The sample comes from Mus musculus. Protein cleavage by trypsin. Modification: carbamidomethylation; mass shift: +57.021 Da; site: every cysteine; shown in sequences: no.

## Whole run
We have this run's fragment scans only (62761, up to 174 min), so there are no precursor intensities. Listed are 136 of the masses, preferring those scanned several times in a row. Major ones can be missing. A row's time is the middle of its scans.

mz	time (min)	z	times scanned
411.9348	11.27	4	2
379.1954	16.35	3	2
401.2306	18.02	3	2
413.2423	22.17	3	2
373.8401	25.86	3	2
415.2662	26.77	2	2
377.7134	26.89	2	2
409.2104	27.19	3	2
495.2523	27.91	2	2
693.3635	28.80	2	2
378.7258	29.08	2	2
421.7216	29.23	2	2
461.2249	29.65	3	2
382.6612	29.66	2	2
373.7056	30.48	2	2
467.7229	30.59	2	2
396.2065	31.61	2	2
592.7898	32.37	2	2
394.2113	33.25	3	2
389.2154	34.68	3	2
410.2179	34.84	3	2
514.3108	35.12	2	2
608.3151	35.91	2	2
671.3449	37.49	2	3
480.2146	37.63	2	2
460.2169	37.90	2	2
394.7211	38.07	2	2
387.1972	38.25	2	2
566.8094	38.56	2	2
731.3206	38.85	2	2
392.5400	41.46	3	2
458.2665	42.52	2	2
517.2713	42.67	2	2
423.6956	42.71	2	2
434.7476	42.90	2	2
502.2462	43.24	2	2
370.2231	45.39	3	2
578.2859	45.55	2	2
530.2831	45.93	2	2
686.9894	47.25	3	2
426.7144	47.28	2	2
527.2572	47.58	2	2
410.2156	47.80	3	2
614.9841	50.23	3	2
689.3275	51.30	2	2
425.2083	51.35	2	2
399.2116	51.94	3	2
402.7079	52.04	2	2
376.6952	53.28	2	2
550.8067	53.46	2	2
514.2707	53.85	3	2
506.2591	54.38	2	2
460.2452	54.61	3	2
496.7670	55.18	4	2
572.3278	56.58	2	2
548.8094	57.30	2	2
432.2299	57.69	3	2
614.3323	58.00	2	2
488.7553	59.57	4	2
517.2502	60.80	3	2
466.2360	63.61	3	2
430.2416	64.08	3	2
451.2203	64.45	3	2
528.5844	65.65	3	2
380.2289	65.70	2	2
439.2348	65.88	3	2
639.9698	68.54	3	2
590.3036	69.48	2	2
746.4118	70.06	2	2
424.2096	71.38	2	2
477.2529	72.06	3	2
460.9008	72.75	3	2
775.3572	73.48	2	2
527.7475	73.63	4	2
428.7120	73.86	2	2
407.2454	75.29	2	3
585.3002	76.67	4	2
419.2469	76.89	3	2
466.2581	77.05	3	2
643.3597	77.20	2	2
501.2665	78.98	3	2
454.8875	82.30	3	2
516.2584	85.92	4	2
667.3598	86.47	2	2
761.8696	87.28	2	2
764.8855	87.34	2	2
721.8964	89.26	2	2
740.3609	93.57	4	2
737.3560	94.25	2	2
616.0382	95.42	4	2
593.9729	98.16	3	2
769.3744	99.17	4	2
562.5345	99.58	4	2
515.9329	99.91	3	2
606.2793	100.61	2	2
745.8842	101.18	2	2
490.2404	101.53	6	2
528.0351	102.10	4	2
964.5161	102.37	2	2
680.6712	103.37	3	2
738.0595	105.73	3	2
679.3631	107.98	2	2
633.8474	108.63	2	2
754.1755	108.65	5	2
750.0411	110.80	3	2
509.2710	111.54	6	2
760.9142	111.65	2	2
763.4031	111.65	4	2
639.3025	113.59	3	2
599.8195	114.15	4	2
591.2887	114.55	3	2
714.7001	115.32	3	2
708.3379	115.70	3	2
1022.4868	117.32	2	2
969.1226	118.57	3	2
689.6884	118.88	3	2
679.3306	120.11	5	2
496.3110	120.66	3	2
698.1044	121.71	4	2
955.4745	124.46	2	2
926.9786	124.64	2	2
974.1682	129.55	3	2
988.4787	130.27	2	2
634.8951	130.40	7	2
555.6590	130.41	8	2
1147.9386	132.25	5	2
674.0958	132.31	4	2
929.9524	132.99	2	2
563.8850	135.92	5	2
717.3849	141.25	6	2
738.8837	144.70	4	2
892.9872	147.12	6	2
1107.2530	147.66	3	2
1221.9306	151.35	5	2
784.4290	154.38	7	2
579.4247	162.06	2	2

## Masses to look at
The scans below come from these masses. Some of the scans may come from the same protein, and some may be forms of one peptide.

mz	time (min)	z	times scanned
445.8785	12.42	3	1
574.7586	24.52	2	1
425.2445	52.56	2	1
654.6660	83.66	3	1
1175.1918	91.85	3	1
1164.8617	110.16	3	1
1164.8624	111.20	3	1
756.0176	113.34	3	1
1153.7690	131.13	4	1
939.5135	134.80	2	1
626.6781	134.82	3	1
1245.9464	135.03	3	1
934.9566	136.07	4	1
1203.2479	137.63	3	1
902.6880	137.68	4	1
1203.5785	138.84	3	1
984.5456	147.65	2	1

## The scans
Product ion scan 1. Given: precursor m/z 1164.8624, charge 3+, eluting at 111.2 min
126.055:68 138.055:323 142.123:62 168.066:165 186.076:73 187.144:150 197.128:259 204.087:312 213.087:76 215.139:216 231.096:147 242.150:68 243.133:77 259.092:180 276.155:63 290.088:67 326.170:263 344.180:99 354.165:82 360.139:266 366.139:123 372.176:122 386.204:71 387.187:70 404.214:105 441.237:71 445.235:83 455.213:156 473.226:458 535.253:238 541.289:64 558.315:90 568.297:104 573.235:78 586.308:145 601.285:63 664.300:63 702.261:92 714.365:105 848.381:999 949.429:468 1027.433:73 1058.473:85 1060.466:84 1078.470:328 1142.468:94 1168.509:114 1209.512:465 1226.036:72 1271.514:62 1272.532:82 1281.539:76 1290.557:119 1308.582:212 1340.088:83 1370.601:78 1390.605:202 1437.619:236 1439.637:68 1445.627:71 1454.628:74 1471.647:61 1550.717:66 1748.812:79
Rank 1: LTEELQTVENGYHDN(+0.98)PTLEVMETPSEMQEK, leaning; or LTEELQTVEN(+0.98)GYHDNPTLEVMETPSEMQEK, doubtful
The doubt is over which residue is modified.
Peak identities (top candidate):
mz,ion
276.155,y2
404.214,y3
535.253,y4
664.300,y5
848.381,y7
949.429,y8
1078.470,y9
1209.512,y10
1308.582,y11
1437.619,y12
1550.717,y13
1748.812,y15
1058.473,y18^2+
1168.509,y20^2+
215.139,b2
344.180,b3
473.226,b4
586.308,b5
714.365,b6
386.204,y3-H2O
387.187,y3-NH3
1060.466,y9-H2O
1290.557,y11-H2O
1281.539,y22-NH3^2+
1445.627,y25-NH3^2+
197.128,b2-H2O
326.170,b3-H2O
455.213,b4-H2O
568.297,b5-H2O
187.144,a2
558.315,a5
213.087,int(N(+0.98)P)
231.096,int(TE)
242.150,int(LQ)
243.133,int(EL)
259.092,int(EE)
354.165,int(EEL-H2O)
360.139,int(TEE)
372.176,int(EEL)
441.237,int(PTLE)
573.235,int(PSEMQ)

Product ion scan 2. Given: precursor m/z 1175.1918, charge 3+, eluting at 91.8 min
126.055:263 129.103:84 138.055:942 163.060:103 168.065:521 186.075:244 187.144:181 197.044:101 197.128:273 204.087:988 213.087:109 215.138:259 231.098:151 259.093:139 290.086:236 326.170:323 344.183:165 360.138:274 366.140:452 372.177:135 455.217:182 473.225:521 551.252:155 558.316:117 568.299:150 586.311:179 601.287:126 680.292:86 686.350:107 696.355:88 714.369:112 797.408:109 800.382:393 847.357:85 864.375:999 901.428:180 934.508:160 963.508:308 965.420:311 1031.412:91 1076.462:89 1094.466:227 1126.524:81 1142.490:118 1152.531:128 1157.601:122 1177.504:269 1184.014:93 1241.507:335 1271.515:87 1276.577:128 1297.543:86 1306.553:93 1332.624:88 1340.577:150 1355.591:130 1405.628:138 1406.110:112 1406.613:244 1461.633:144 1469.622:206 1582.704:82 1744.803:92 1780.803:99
Rank 1: LTEELQTVENGYHDNPTLEVM(+15.99)ETPSEM(+15.99)QEK, confident
Peak identities:
mz,ion
551.252,y4
680.292,y5
864.375,y7
965.420,y8
1094.466,y9
1241.507,y10
1340.577,y11
1469.622,y12
1582.704,y13
1780.803,y15
1184.014,y20^2+
1405.628,y24^2+
215.138,b2
344.183,b3
473.225,b4
586.311,b5
714.369,b6
129.103,y1-H2O
800.382,y7-CH4SO
847.357,y7-NH3
901.428,y8-CH4SO
1076.462,y9-H2O
1177.504,y10-CH4SO
1276.577,y11-CH4SO
197.128,b2-H2O
326.170,b3-H2O
455.217,b4-H2O
568.299,b5-H2O
696.355,b6-H2O
797.408,b7-H2O
187.144,a2
558.316,a5
213.087,int(TE-H2O)
231.098,int(TE)
259.093,int(EE)
372.177,int(EEL)

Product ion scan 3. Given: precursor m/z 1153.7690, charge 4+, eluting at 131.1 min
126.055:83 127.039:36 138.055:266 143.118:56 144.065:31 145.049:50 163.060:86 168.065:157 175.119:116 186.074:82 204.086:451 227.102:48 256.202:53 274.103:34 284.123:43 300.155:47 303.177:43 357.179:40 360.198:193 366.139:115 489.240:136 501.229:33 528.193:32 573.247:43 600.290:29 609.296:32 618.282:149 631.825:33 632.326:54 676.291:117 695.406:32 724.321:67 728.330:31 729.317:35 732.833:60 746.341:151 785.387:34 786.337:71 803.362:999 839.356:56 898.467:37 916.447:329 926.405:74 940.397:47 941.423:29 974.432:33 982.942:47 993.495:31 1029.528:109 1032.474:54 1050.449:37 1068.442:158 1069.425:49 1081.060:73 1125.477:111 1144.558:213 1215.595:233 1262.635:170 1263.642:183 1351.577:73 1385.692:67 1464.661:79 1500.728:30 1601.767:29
Rank 1: unassigned

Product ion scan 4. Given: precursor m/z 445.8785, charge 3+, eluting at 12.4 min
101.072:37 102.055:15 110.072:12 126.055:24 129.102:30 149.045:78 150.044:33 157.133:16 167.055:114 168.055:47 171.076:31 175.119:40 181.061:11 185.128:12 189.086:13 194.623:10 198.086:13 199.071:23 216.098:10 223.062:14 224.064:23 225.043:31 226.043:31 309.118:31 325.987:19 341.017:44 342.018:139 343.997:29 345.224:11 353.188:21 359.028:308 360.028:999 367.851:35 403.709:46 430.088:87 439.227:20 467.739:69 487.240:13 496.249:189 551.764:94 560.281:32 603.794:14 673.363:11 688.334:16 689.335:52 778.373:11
Rank 1: ESQGGATSTEGRR, confident
Peak identities:
mz,ion
175.119,y1
194.623,y3^2+
353.188,y6^2+
403.709,y7^2+
439.227,y8^2+
467.739,y9^2+
496.249,y10^2+
560.281,y11^2+
603.794,y12^2+
688.334,y6-NH3
487.240,y10-H2O^2+
551.764,y11-NH3^2+
199.071,b2-H2O
102.055,a1
189.086,a2
101.072,imm(Q)

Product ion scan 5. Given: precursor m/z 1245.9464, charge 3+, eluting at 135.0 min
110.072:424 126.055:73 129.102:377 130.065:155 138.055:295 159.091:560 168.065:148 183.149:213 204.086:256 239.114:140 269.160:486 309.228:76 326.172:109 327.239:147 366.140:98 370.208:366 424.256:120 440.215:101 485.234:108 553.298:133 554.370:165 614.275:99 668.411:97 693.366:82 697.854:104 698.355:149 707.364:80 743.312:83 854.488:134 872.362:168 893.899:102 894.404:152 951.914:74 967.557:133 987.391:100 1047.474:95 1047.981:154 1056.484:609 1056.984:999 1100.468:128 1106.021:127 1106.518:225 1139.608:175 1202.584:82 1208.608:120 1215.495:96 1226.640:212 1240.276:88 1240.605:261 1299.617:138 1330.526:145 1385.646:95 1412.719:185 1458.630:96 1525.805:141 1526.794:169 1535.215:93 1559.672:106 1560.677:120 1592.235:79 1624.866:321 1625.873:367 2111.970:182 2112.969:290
Rank 1: KVVNLNGELGDSWIVPLDNLTKDDLDEEEDTHL, confident
Peak identities:
mz,ion
269.160,y2
370.208,y3
485.234,y4
614.275,y5
743.312,y6
872.362,y7
987.391,y8
1100.468,y9
1215.495,y10
1330.526,y11
1458.630,y12
1559.672,y13
893.899,y15^2+
2111.970,y18
1056.484,y18^2+
1106.021,y19^2+
327.239,b3
554.370,b5
668.411,b6
967.557,b9
1139.608,b11
1226.640,b12
1412.719,b13
1525.805,b14
1624.866,b15
1047.474,y18-H2O^2+
1047.981,y18-NH3^2+
309.228,b3-H2O
424.256,b4-NH3
697.854,b13-H2O^2+
698.355,b13-NH3^2+
1240.276,precursor-NH3^3+
239.114,int(TH)
326.172,int(PLD)
440.215,int(PLDN)
553.298,int(PLDNL)
110.072,imm(H)
159.091,imm(W)
894.404,y15^2+ iso1
1056.984,y18^2+ iso1
1106.518,y19^2+ iso1
1240.605,precursor-NH3^3+ iso1
1560.677,y13 iso1
1625.873,b15 iso1
2112.969,y18 iso1

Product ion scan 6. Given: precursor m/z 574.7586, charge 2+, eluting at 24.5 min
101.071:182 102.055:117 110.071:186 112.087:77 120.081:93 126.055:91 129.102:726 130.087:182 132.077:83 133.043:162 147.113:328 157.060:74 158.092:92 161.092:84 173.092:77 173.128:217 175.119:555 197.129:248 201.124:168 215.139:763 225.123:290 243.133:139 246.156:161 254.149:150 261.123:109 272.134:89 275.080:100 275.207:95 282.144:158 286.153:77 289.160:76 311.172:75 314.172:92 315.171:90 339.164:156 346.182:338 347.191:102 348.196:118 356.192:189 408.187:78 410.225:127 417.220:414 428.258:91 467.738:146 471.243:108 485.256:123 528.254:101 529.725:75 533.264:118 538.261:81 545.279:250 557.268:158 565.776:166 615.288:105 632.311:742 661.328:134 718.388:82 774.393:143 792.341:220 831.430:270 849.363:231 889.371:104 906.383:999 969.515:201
Rank 1: ELGGCSQAGNR, confident
Peak identities:
mz,ion
175.119,y1
289.160,y2
346.182,y3
417.220,y4
545.279,y5
632.311,y6
792.341,y7
849.363,y8
906.383,y9
243.133,b2
158.092,y1-NH3
272.134,y2-NH3
528.254,y5-NH3
615.288,y6-NH3
225.123,b2-H2O
282.144,b3-H2O
339.164,b4-H2O
102.055,a1
215.139,a2
275.080,int(GGC)
101.071,imm(Q)
112.087,imm(R-NH3)
133.043,imm(C(cam))

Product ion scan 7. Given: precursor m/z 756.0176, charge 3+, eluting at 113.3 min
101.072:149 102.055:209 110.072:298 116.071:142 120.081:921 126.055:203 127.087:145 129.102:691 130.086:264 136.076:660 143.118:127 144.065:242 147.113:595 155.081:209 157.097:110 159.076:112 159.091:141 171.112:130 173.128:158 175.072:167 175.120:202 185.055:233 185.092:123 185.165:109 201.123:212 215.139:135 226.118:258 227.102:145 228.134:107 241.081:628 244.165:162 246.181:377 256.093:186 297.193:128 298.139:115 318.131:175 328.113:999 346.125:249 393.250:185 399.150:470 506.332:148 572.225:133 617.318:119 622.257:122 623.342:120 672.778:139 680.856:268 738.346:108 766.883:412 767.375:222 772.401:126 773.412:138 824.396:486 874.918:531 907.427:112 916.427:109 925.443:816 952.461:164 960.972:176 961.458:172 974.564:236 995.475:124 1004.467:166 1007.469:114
Rank 1: unidentified

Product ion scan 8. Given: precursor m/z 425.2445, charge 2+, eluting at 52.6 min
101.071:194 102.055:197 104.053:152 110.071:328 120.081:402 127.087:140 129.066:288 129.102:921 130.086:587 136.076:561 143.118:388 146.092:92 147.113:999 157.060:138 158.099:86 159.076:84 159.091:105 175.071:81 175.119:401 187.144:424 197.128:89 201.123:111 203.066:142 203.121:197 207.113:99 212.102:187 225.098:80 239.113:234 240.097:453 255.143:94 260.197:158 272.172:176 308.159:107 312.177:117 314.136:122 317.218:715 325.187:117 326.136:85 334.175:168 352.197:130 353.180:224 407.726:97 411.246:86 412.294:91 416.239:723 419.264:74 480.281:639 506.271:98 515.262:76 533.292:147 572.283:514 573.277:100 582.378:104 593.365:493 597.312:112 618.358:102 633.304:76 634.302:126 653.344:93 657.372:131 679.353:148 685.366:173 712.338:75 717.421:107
Rank 1: QQLYGIK, confident
Peak identities:
mz,ion
147.113,y1
260.197,y2
317.218,y3
480.281,y4
593.365,y5
129.102,y1-H2O
130.086,y1-NH3
239.113,b2-H2O
240.097,b2-NH3
352.197,b3-H2O
353.180,b3-NH3
515.262,b4-H2O
572.283,b5-H2O
685.366,b6-H2O
101.071,a1
416.239,precursor-H2O^2+
334.175,int(LYG)
136.076,imm(Y)

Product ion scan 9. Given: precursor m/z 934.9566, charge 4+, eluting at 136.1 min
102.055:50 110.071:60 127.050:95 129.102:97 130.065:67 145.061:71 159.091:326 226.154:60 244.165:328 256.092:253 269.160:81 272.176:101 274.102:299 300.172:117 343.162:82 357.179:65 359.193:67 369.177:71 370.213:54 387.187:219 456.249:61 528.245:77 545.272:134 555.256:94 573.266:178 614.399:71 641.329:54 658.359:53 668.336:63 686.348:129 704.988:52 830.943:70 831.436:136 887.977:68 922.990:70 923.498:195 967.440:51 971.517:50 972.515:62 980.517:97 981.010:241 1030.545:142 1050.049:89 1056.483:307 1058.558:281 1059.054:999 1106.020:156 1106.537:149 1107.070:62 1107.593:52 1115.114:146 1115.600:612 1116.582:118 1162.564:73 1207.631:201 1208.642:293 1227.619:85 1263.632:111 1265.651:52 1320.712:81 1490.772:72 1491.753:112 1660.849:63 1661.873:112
Rank 1: KVVNLN(+0.98)GELGDSWIVPLDNLTKDDLDEEEDTHL, tentative; or KVVN(+0.98)LNGELGDSWIVPLDNLTKDDLDEEEDTHL, doubtful
The doubt is over which residue is modified.
Peak identities (top candidate):
mz,ion
269.160,y2
370.213,y3
1056.483,y18^2+
1106.020,y19^2+
1162.564,y20^2+
1227.619,b12
102.055,imm(E)
110.071,imm(H)
159.091,imm(W)

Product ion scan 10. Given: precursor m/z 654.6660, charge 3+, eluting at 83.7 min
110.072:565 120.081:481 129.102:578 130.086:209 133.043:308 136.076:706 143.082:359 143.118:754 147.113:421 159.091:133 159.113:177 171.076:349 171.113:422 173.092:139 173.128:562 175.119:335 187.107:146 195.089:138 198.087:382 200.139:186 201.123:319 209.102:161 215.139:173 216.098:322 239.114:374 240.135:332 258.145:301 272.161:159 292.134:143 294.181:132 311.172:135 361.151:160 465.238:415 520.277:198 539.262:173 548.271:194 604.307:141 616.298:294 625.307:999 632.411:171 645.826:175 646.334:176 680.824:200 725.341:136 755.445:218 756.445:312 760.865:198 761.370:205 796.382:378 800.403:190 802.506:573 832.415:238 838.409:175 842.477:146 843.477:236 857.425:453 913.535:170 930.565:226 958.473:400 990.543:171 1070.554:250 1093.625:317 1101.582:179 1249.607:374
Rank 1: GISIAAAEPGHTGPAWEAAR, confident
Peak identities:
mz,ion
175.119,y1
800.403,y7
857.425,y8
958.473,y9
548.271,y10^2+
1249.607,y12
625.307,y12^2+
725.341,y14^2+
760.865,y15^2+
796.382,y16^2+
171.113,b2
258.145,b3
539.262,y10-H2O^2+
616.298,y12-H2O^2+
680.824,y13-H2O^2+
240.135,b3-H2O
143.118,a2
272.161,int(SIA)
110.072,imm(H)
159.091,imm(W)
761.370,y15^2+ iso1

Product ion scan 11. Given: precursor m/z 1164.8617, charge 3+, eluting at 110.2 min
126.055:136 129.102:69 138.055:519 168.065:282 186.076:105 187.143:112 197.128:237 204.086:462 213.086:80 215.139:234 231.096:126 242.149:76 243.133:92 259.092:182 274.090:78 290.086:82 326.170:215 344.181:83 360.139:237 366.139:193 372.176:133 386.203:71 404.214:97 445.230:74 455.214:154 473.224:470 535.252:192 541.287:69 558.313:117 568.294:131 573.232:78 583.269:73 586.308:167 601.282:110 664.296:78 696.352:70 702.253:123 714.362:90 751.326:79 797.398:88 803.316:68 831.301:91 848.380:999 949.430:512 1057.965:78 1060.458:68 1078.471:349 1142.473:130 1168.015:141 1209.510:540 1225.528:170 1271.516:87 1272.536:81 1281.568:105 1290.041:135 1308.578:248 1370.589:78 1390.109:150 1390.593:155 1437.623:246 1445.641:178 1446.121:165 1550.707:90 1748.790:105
Against scan 2, the neutral mass is about 30.99 Da lighter. Shared peaks include that scan's b2, b3, b4, b5 and b6. Shifted by that mass, divided by the ion's charge: that scan's y24^2+ to 1390.109.
Rank 1: LTEELQTVEN(+0.98)GYHDNPTLEVMETPSEMQEK, confident
Peak identities:
mz,ion
404.214,y3
535.252,y4
664.296,y5
751.326,y6
848.380,y7
949.430,y8
1078.471,y9
1209.510,y10
1308.578,y11
1437.623,y12
1550.707,y13
1057.965,y18^2+
1168.015,y20^2+
1225.528,y21^2+
1290.041,y22^2+
1390.109,y24^2+
215.139,b2
344.181,b3
473.224,b4
586.308,b5
714.362,b6
129.102,y1-H2O
386.203,y3-H2O
1060.458,y9-H2O
197.128,b2-H2O
326.170,b3-H2O
455.214,b4-H2O
568.294,b5-H2O
696.352,b6-H2O
797.398,b7-H2O
187.143,a2
445.230,a4
558.313,a5
213.086,int(TE-H2O)
231.096,int(TE)
242.149,int(LQ)
243.133,int(EL)
259.092,int(EE)
360.139,int(TEE)
372.176,int(EEL)
573.232,int(PSEMQ)

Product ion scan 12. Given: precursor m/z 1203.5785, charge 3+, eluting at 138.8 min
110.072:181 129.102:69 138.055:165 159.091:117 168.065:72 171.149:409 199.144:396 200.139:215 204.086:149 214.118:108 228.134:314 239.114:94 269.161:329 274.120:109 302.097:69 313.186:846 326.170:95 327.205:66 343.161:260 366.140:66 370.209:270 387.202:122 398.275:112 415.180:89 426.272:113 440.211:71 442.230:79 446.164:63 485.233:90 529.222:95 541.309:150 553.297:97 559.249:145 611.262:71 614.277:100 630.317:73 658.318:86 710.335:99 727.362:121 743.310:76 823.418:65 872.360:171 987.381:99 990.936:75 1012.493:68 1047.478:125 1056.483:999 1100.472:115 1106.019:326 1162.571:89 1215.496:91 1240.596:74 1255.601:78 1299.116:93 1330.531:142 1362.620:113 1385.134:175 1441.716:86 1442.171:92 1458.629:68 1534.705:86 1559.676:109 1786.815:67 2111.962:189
Relative to scan 5, this peptide measures about 127.10 Da lighter. Recurring here: scan 5's y9, y10, y11, y12, y13, y18, y18^2+ and y19^2+. Moved by the same mass: scan 5's b11 to 1012.493 (b10 here).
Rank 1: VVNLN(+0.98)GELGDSWIVPLDNLTKDDLDEEEDTHL, confident
Peak identities:
mz,ion
269.161,y2
370.209,y3
485.233,y4
614.277,y5
872.360,y7
987.381,y8
1100.472,y9
1215.496,y10
1330.531,y11
1458.629,y12
1559.676,y13
1786.815,y15
2111.962,y18
1056.483,y18^2+
1106.019,y19^2+
1162.571,y20^2+
1255.601,y21^2+
1299.116,y22^2+
1385.134,y24^2+
1534.705,y27^2+
199.144,b2
313.186,b3
426.272,b4
727.362,b7
1012.493,b10
1047.478,y18-H2O^2+
710.335,b7-NH3
823.418,b8-NH3
171.149,a2
398.275,a4
200.139,int(NL-CO)
214.118,int(VN)
228.134,int(NL)
239.114,int(TH)
274.120,int(SW)
302.097,int(N(+0.98)GE)
326.170,int(PLD)
327.205,int(VNL)
343.161,int(NLN(+0.98))
387.202,int(SWI)
415.180,int(LN(+0.98)GE)
440.211,int(PLDN)
442.230,int(VNLN(+0.98))
446.164,int(GDSW)
553.297,int(PLDNL)
110.072,imm(H)
159.091,imm(W)

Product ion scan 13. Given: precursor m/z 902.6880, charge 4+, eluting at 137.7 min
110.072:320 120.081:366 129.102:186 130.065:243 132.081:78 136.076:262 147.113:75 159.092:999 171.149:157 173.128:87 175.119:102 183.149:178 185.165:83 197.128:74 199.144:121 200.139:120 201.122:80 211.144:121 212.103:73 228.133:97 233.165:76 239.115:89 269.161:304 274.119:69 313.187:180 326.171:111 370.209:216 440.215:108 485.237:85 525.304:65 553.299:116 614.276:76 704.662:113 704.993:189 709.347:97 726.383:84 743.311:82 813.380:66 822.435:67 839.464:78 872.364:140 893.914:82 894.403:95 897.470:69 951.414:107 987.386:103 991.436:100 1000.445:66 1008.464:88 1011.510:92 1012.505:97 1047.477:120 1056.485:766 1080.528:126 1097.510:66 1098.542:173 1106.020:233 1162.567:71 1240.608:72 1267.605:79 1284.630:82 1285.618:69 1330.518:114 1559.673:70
Relative to scan 12, this peptide measures about 0.99 Da lighter. Shared peaks include scan 12's y5, y7, y8, y11, y13, y18^2+, y19^2+ and y20^2+. Moved by the same mass: that scan's b7 to 726.383, b10 to 1011.510.
Rank 1: VVNLNGELGDSWIVPLDNLTKDDLDEEEDTHL, confident
Peak identities:
mz,ion
269.161,y2
370.209,y3
485.237,y4
614.276,y5
743.311,y6
872.364,y7
987.386,y8
1330.518,y11
1559.673,y13
893.914,y15^2+
951.414,y16^2+
1056.485,y18^2+
704.662,y18^3+
1106.020,y19^2+
1162.567,y20^2+
199.144,b2
313.187,b3
726.383,b7
839.464,b8
1011.510,b10
1098.542,b11
1284.630,b12
1047.477,y18-H2O^2+
1097.510,y19-NH3^2+
709.347,b7-NH3
822.435,b8-NH3
1080.528,b11-H2O
1267.605,b12-NH3
171.149,a2
183.149,int(PL-CO)
197.128,int(VP)
200.139,int(NL-CO)
211.144,int(PL)
228.133,int(NL)
239.115,int(TH)
274.119,int(SW)
326.171,int(PLD)
440.215,int(PLDN)
553.299,int(PLDNL)
110.072,imm(H)
159.092,imm(W)
704.993,y18^3+ iso1
1012.505,b10 iso1

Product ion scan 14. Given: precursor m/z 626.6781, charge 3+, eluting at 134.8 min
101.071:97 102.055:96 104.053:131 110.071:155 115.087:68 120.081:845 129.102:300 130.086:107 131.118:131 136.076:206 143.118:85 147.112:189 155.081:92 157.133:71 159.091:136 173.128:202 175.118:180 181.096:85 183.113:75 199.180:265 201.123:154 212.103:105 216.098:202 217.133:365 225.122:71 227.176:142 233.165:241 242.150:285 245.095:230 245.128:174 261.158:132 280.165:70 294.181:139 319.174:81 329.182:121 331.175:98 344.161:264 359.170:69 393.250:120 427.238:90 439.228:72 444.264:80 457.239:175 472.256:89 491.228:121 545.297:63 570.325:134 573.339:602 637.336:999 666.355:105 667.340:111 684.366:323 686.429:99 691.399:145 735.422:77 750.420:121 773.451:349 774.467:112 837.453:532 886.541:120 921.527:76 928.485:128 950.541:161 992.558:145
Rank 1: IQSQIGGPFLSLPM(+15.99)VFK, confident
Peak identities:
mz,ion
147.112,y1
294.181,y2
393.250,y3
637.336,y5
319.174,y5^2+
750.420,y6
837.453,y7
950.541,y8
242.150,b2
329.182,b3
457.239,b4
570.325,b5
684.366,b7
928.485,b9
129.102,y1-H2O
130.086,y1-NH3
573.339,y5-CH4SO
773.451,y7-CH4SO
886.541,y8-CH4SO
225.122,b2-NH3
439.228,b4-H2O
666.355,b7-H2O
667.340,b7-NH3
155.081,int(GP)
173.128,int(LS-CO)
183.113,int(LS-H2O)
201.123,int(LS)
212.103,int(GGP)
216.098,int(QS)
217.133,int(PF-CO)
233.165,int(FL-CO)
245.095,int(PM(+15.99))
245.128,int(PF)
261.158,int(FL)
344.161,int(PM(+15.99)V)
359.170,int(GGPF)
491.228,int(PM(+15.99)VF)
101.071,imm(Q)
104.053,imm(M)
120.081,imm(F)

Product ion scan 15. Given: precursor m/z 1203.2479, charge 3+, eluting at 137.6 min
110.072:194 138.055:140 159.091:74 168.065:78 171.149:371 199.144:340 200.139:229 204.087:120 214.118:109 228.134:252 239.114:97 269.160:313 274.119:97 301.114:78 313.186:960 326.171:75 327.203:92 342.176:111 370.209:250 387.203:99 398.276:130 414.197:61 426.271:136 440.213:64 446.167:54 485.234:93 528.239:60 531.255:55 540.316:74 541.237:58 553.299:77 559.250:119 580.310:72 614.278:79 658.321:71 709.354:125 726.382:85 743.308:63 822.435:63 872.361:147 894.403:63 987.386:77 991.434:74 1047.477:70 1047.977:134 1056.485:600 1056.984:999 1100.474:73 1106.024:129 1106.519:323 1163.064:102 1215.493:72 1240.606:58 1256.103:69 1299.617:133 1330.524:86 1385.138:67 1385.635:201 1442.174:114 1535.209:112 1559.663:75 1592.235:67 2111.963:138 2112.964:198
The same neutral mass as scan 13, at another charge and at about the same time. Shared peaks include scan 13's y4, y5, y7, y8, y11, y13, y18^2+ and y19^2+.
Rank 1: VVNLNGELGDSWIVPLDNLTKDDLDEEEDTHL, confident
Peak identities:
mz,ion
269.160,y2
370.209,y3
485.234,y4
614.278,y5
872.361,y7
987.386,y8
1100.474,y9
1215.493,y10
1330.524,y11
1559.663,y13
2111.963,y18
1056.485,y18^2+
1106.024,y19^2+
1385.138,y24^2+
199.144,b2
313.186,b3
426.271,b4
540.316,b5
726.382,b7
1047.477,y18-H2O^2+
1047.977,y18-NH3^2+
580.310,b6-NH3
709.354,b7-NH3
822.435,b8-NH3
171.149,a2
398.276,a4
200.139,int(NL-CO)
214.118,int(VN)
228.134,int(NL)
239.114,int(TH)
274.119,int(SW)
301.114,int(NGE)
326.171,int(PLD)
327.203,int(VNL)
342.176,int(NLN)
387.203,int(SWI)
414.197,int(LNGE)
440.213,int(PLDN)
446.167,int(GDSW)
553.299,int(PLDNL)
110.072,imm(H)
159.091,imm(W)
1056.984,y18^2+ iso1
1106.519,y19^2+ iso1
1385.635,y24^2+ iso1
2112.964,y18 iso1

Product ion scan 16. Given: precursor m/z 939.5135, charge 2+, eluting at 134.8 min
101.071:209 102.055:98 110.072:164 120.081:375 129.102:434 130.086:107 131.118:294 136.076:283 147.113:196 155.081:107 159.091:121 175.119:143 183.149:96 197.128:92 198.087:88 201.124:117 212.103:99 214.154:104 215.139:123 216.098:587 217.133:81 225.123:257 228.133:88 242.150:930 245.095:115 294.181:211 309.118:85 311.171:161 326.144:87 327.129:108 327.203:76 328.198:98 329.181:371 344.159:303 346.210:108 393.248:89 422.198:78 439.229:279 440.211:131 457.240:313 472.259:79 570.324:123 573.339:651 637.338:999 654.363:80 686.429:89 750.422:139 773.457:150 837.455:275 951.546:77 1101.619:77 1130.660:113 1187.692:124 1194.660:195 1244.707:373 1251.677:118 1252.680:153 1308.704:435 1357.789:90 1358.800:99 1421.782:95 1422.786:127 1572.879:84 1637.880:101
Same neutral mass as scan 14, at another charge and at about the same time. Shared peaks include scan 14's b4, b5, y1, y2, y3, y5, y6 and y7.
Rank 1: IQSQIGGPFLSLPM(+15.99)VFK, confident
Peak identities:
mz,ion
147.113,y1
294.181,y2
393.248,y3
637.338,y5
750.422,y6
837.455,y7
1194.660,y10
1251.677,y11
1308.704,y12
1421.782,y13
242.150,b2
329.181,b3
457.240,b4
570.324,b5
129.102,y1-H2O
130.086,y1-NH3
573.339,y5-CH4SO
773.457,y7-CH4SO
1130.660,y10-CH4SO
1244.707,y12-CH4SO
1357.789,y13-CH4SO
1572.879,y15-CH4SO
225.123,b2-NH3
311.171,b3-H2O
439.229,b4-H2O
440.211,b4-NH3
214.154,a2
155.081,int(GP)
198.087,int(QS-H2O)
201.124,int(LS)
212.103,int(GGP)
216.098,int(QS)
228.133,int(IGG)
245.095,int(PM(+15.99))
326.144,int(QSQ-H2O)
344.159,int(QSQ)
101.071,imm(Q)
120.081,imm(F)
1252.680,y11 iso1
1358.800,y13-CH4SO iso1
1422.786,y13 iso1

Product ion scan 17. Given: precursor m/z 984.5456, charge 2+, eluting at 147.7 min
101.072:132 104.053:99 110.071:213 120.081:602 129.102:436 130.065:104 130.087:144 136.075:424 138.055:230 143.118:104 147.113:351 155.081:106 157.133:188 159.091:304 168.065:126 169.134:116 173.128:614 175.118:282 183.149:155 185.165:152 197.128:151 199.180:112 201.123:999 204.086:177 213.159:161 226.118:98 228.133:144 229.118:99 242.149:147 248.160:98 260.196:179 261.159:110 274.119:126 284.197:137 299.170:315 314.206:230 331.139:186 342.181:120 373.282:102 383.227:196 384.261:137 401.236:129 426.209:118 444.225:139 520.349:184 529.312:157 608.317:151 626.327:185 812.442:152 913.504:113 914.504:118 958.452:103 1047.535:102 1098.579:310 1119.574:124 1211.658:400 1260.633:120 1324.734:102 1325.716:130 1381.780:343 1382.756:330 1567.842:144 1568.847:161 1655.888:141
Rank 1: SLISWGIINATYEFLLK, confident
Peak identities:
mz,ion
147.113,y1
260.196,y2
373.282,y3
520.349,y4
812.442,y6
913.504,y7
1098.579,y9
1211.658,y10
1324.734,y11
1381.780,y12
1567.842,y13
201.123,b2
314.206,b3
401.236,b4
129.102,y1-H2O
130.087,y1-NH3
383.227,b4-H2O
626.327,b6-H2O
173.128,a2
228.133,int(IN)
261.159,int(FL)
274.119,int(SW)
284.197,int(GII)
299.170,int(INA)
331.139,int(SWG)
444.225,int(ISWG)
120.081,imm(F)
136.075,imm(Y)
159.091,imm(W)
914.504,y7 iso1
1568.847,y13 iso1

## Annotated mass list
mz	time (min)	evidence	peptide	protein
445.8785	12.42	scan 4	ESQGGATSTEGRR	Spart
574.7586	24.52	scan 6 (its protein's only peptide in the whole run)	ELGGCSQAGNR	Agfg2 (rests on one peptide)
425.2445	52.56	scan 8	QQLYGIK	Slc25a51
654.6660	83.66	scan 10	GISIAAAEPGHTGPAWEAAR	Spart
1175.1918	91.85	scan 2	LTEELQTVENGYHDNPTLEVM(+15.99)ETPSEM(+15.99)QEK	Podxl
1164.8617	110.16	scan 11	LTEELQTVEN(+0.98)GYHDNPTLEVMETPSEMQEK	Podxl
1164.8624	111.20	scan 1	LTEELQTVENGYHDN(+0.98)PTLEVMETPSEMQEK (site uncertain)	Podxl
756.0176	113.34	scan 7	not assigned	-
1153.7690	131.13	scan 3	not assigned	-
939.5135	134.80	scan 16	IQSQIGGPFLSLPM(+15.99)VFK	Slc25a51
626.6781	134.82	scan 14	IQSQIGGPFLSLPM(+15.99)VFK	Slc25a51
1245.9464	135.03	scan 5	KVVNLNGELGDSWIVPLDNLTKDDLDEEEDTHL	Podxl
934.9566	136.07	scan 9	KVVNLN(+0.98)GELGDSWIVPLDNLTKDDLDEEEDTHL (only a guess)	Podxl, if the peptide is right
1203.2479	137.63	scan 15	VVNLNGELGDSWIVPLDNLTKDDLDEEEDTHL	Podxl
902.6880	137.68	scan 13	VVNLNGELGDSWIVPLDNLTKDDLDEEEDTHL	Podxl
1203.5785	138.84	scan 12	VVNLN(+0.98)GELGDSWIVPLDNLTKDDLDEEEDTHL	Podxl
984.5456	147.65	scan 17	SLISWGIINATYEFLLK	Slc25a51

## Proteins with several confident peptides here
- Scans 1, 2, 5, 11, 12, 13 and 15: 3 peptides of Podocalyxin (Podxl, Q9R0M4). These scans cover residues 441-503 of its 503 residues. Scan 9 may belong here too.
- Scans 4 and 10: 2 peptides of Spartin (Spart, Q8R1X6). These scans cover residues 56-75 and 641-653 of its 671 residues.
- Scans 8, 14, 16 and 17: 3 peptides of Mitochondrial nicotinamide adenine dinucleotide transporter SLC25A51 (Slc25a51, Q5HZI9). These scans cover residues 58-64, 240-256 and 280-296 of its 298 residues.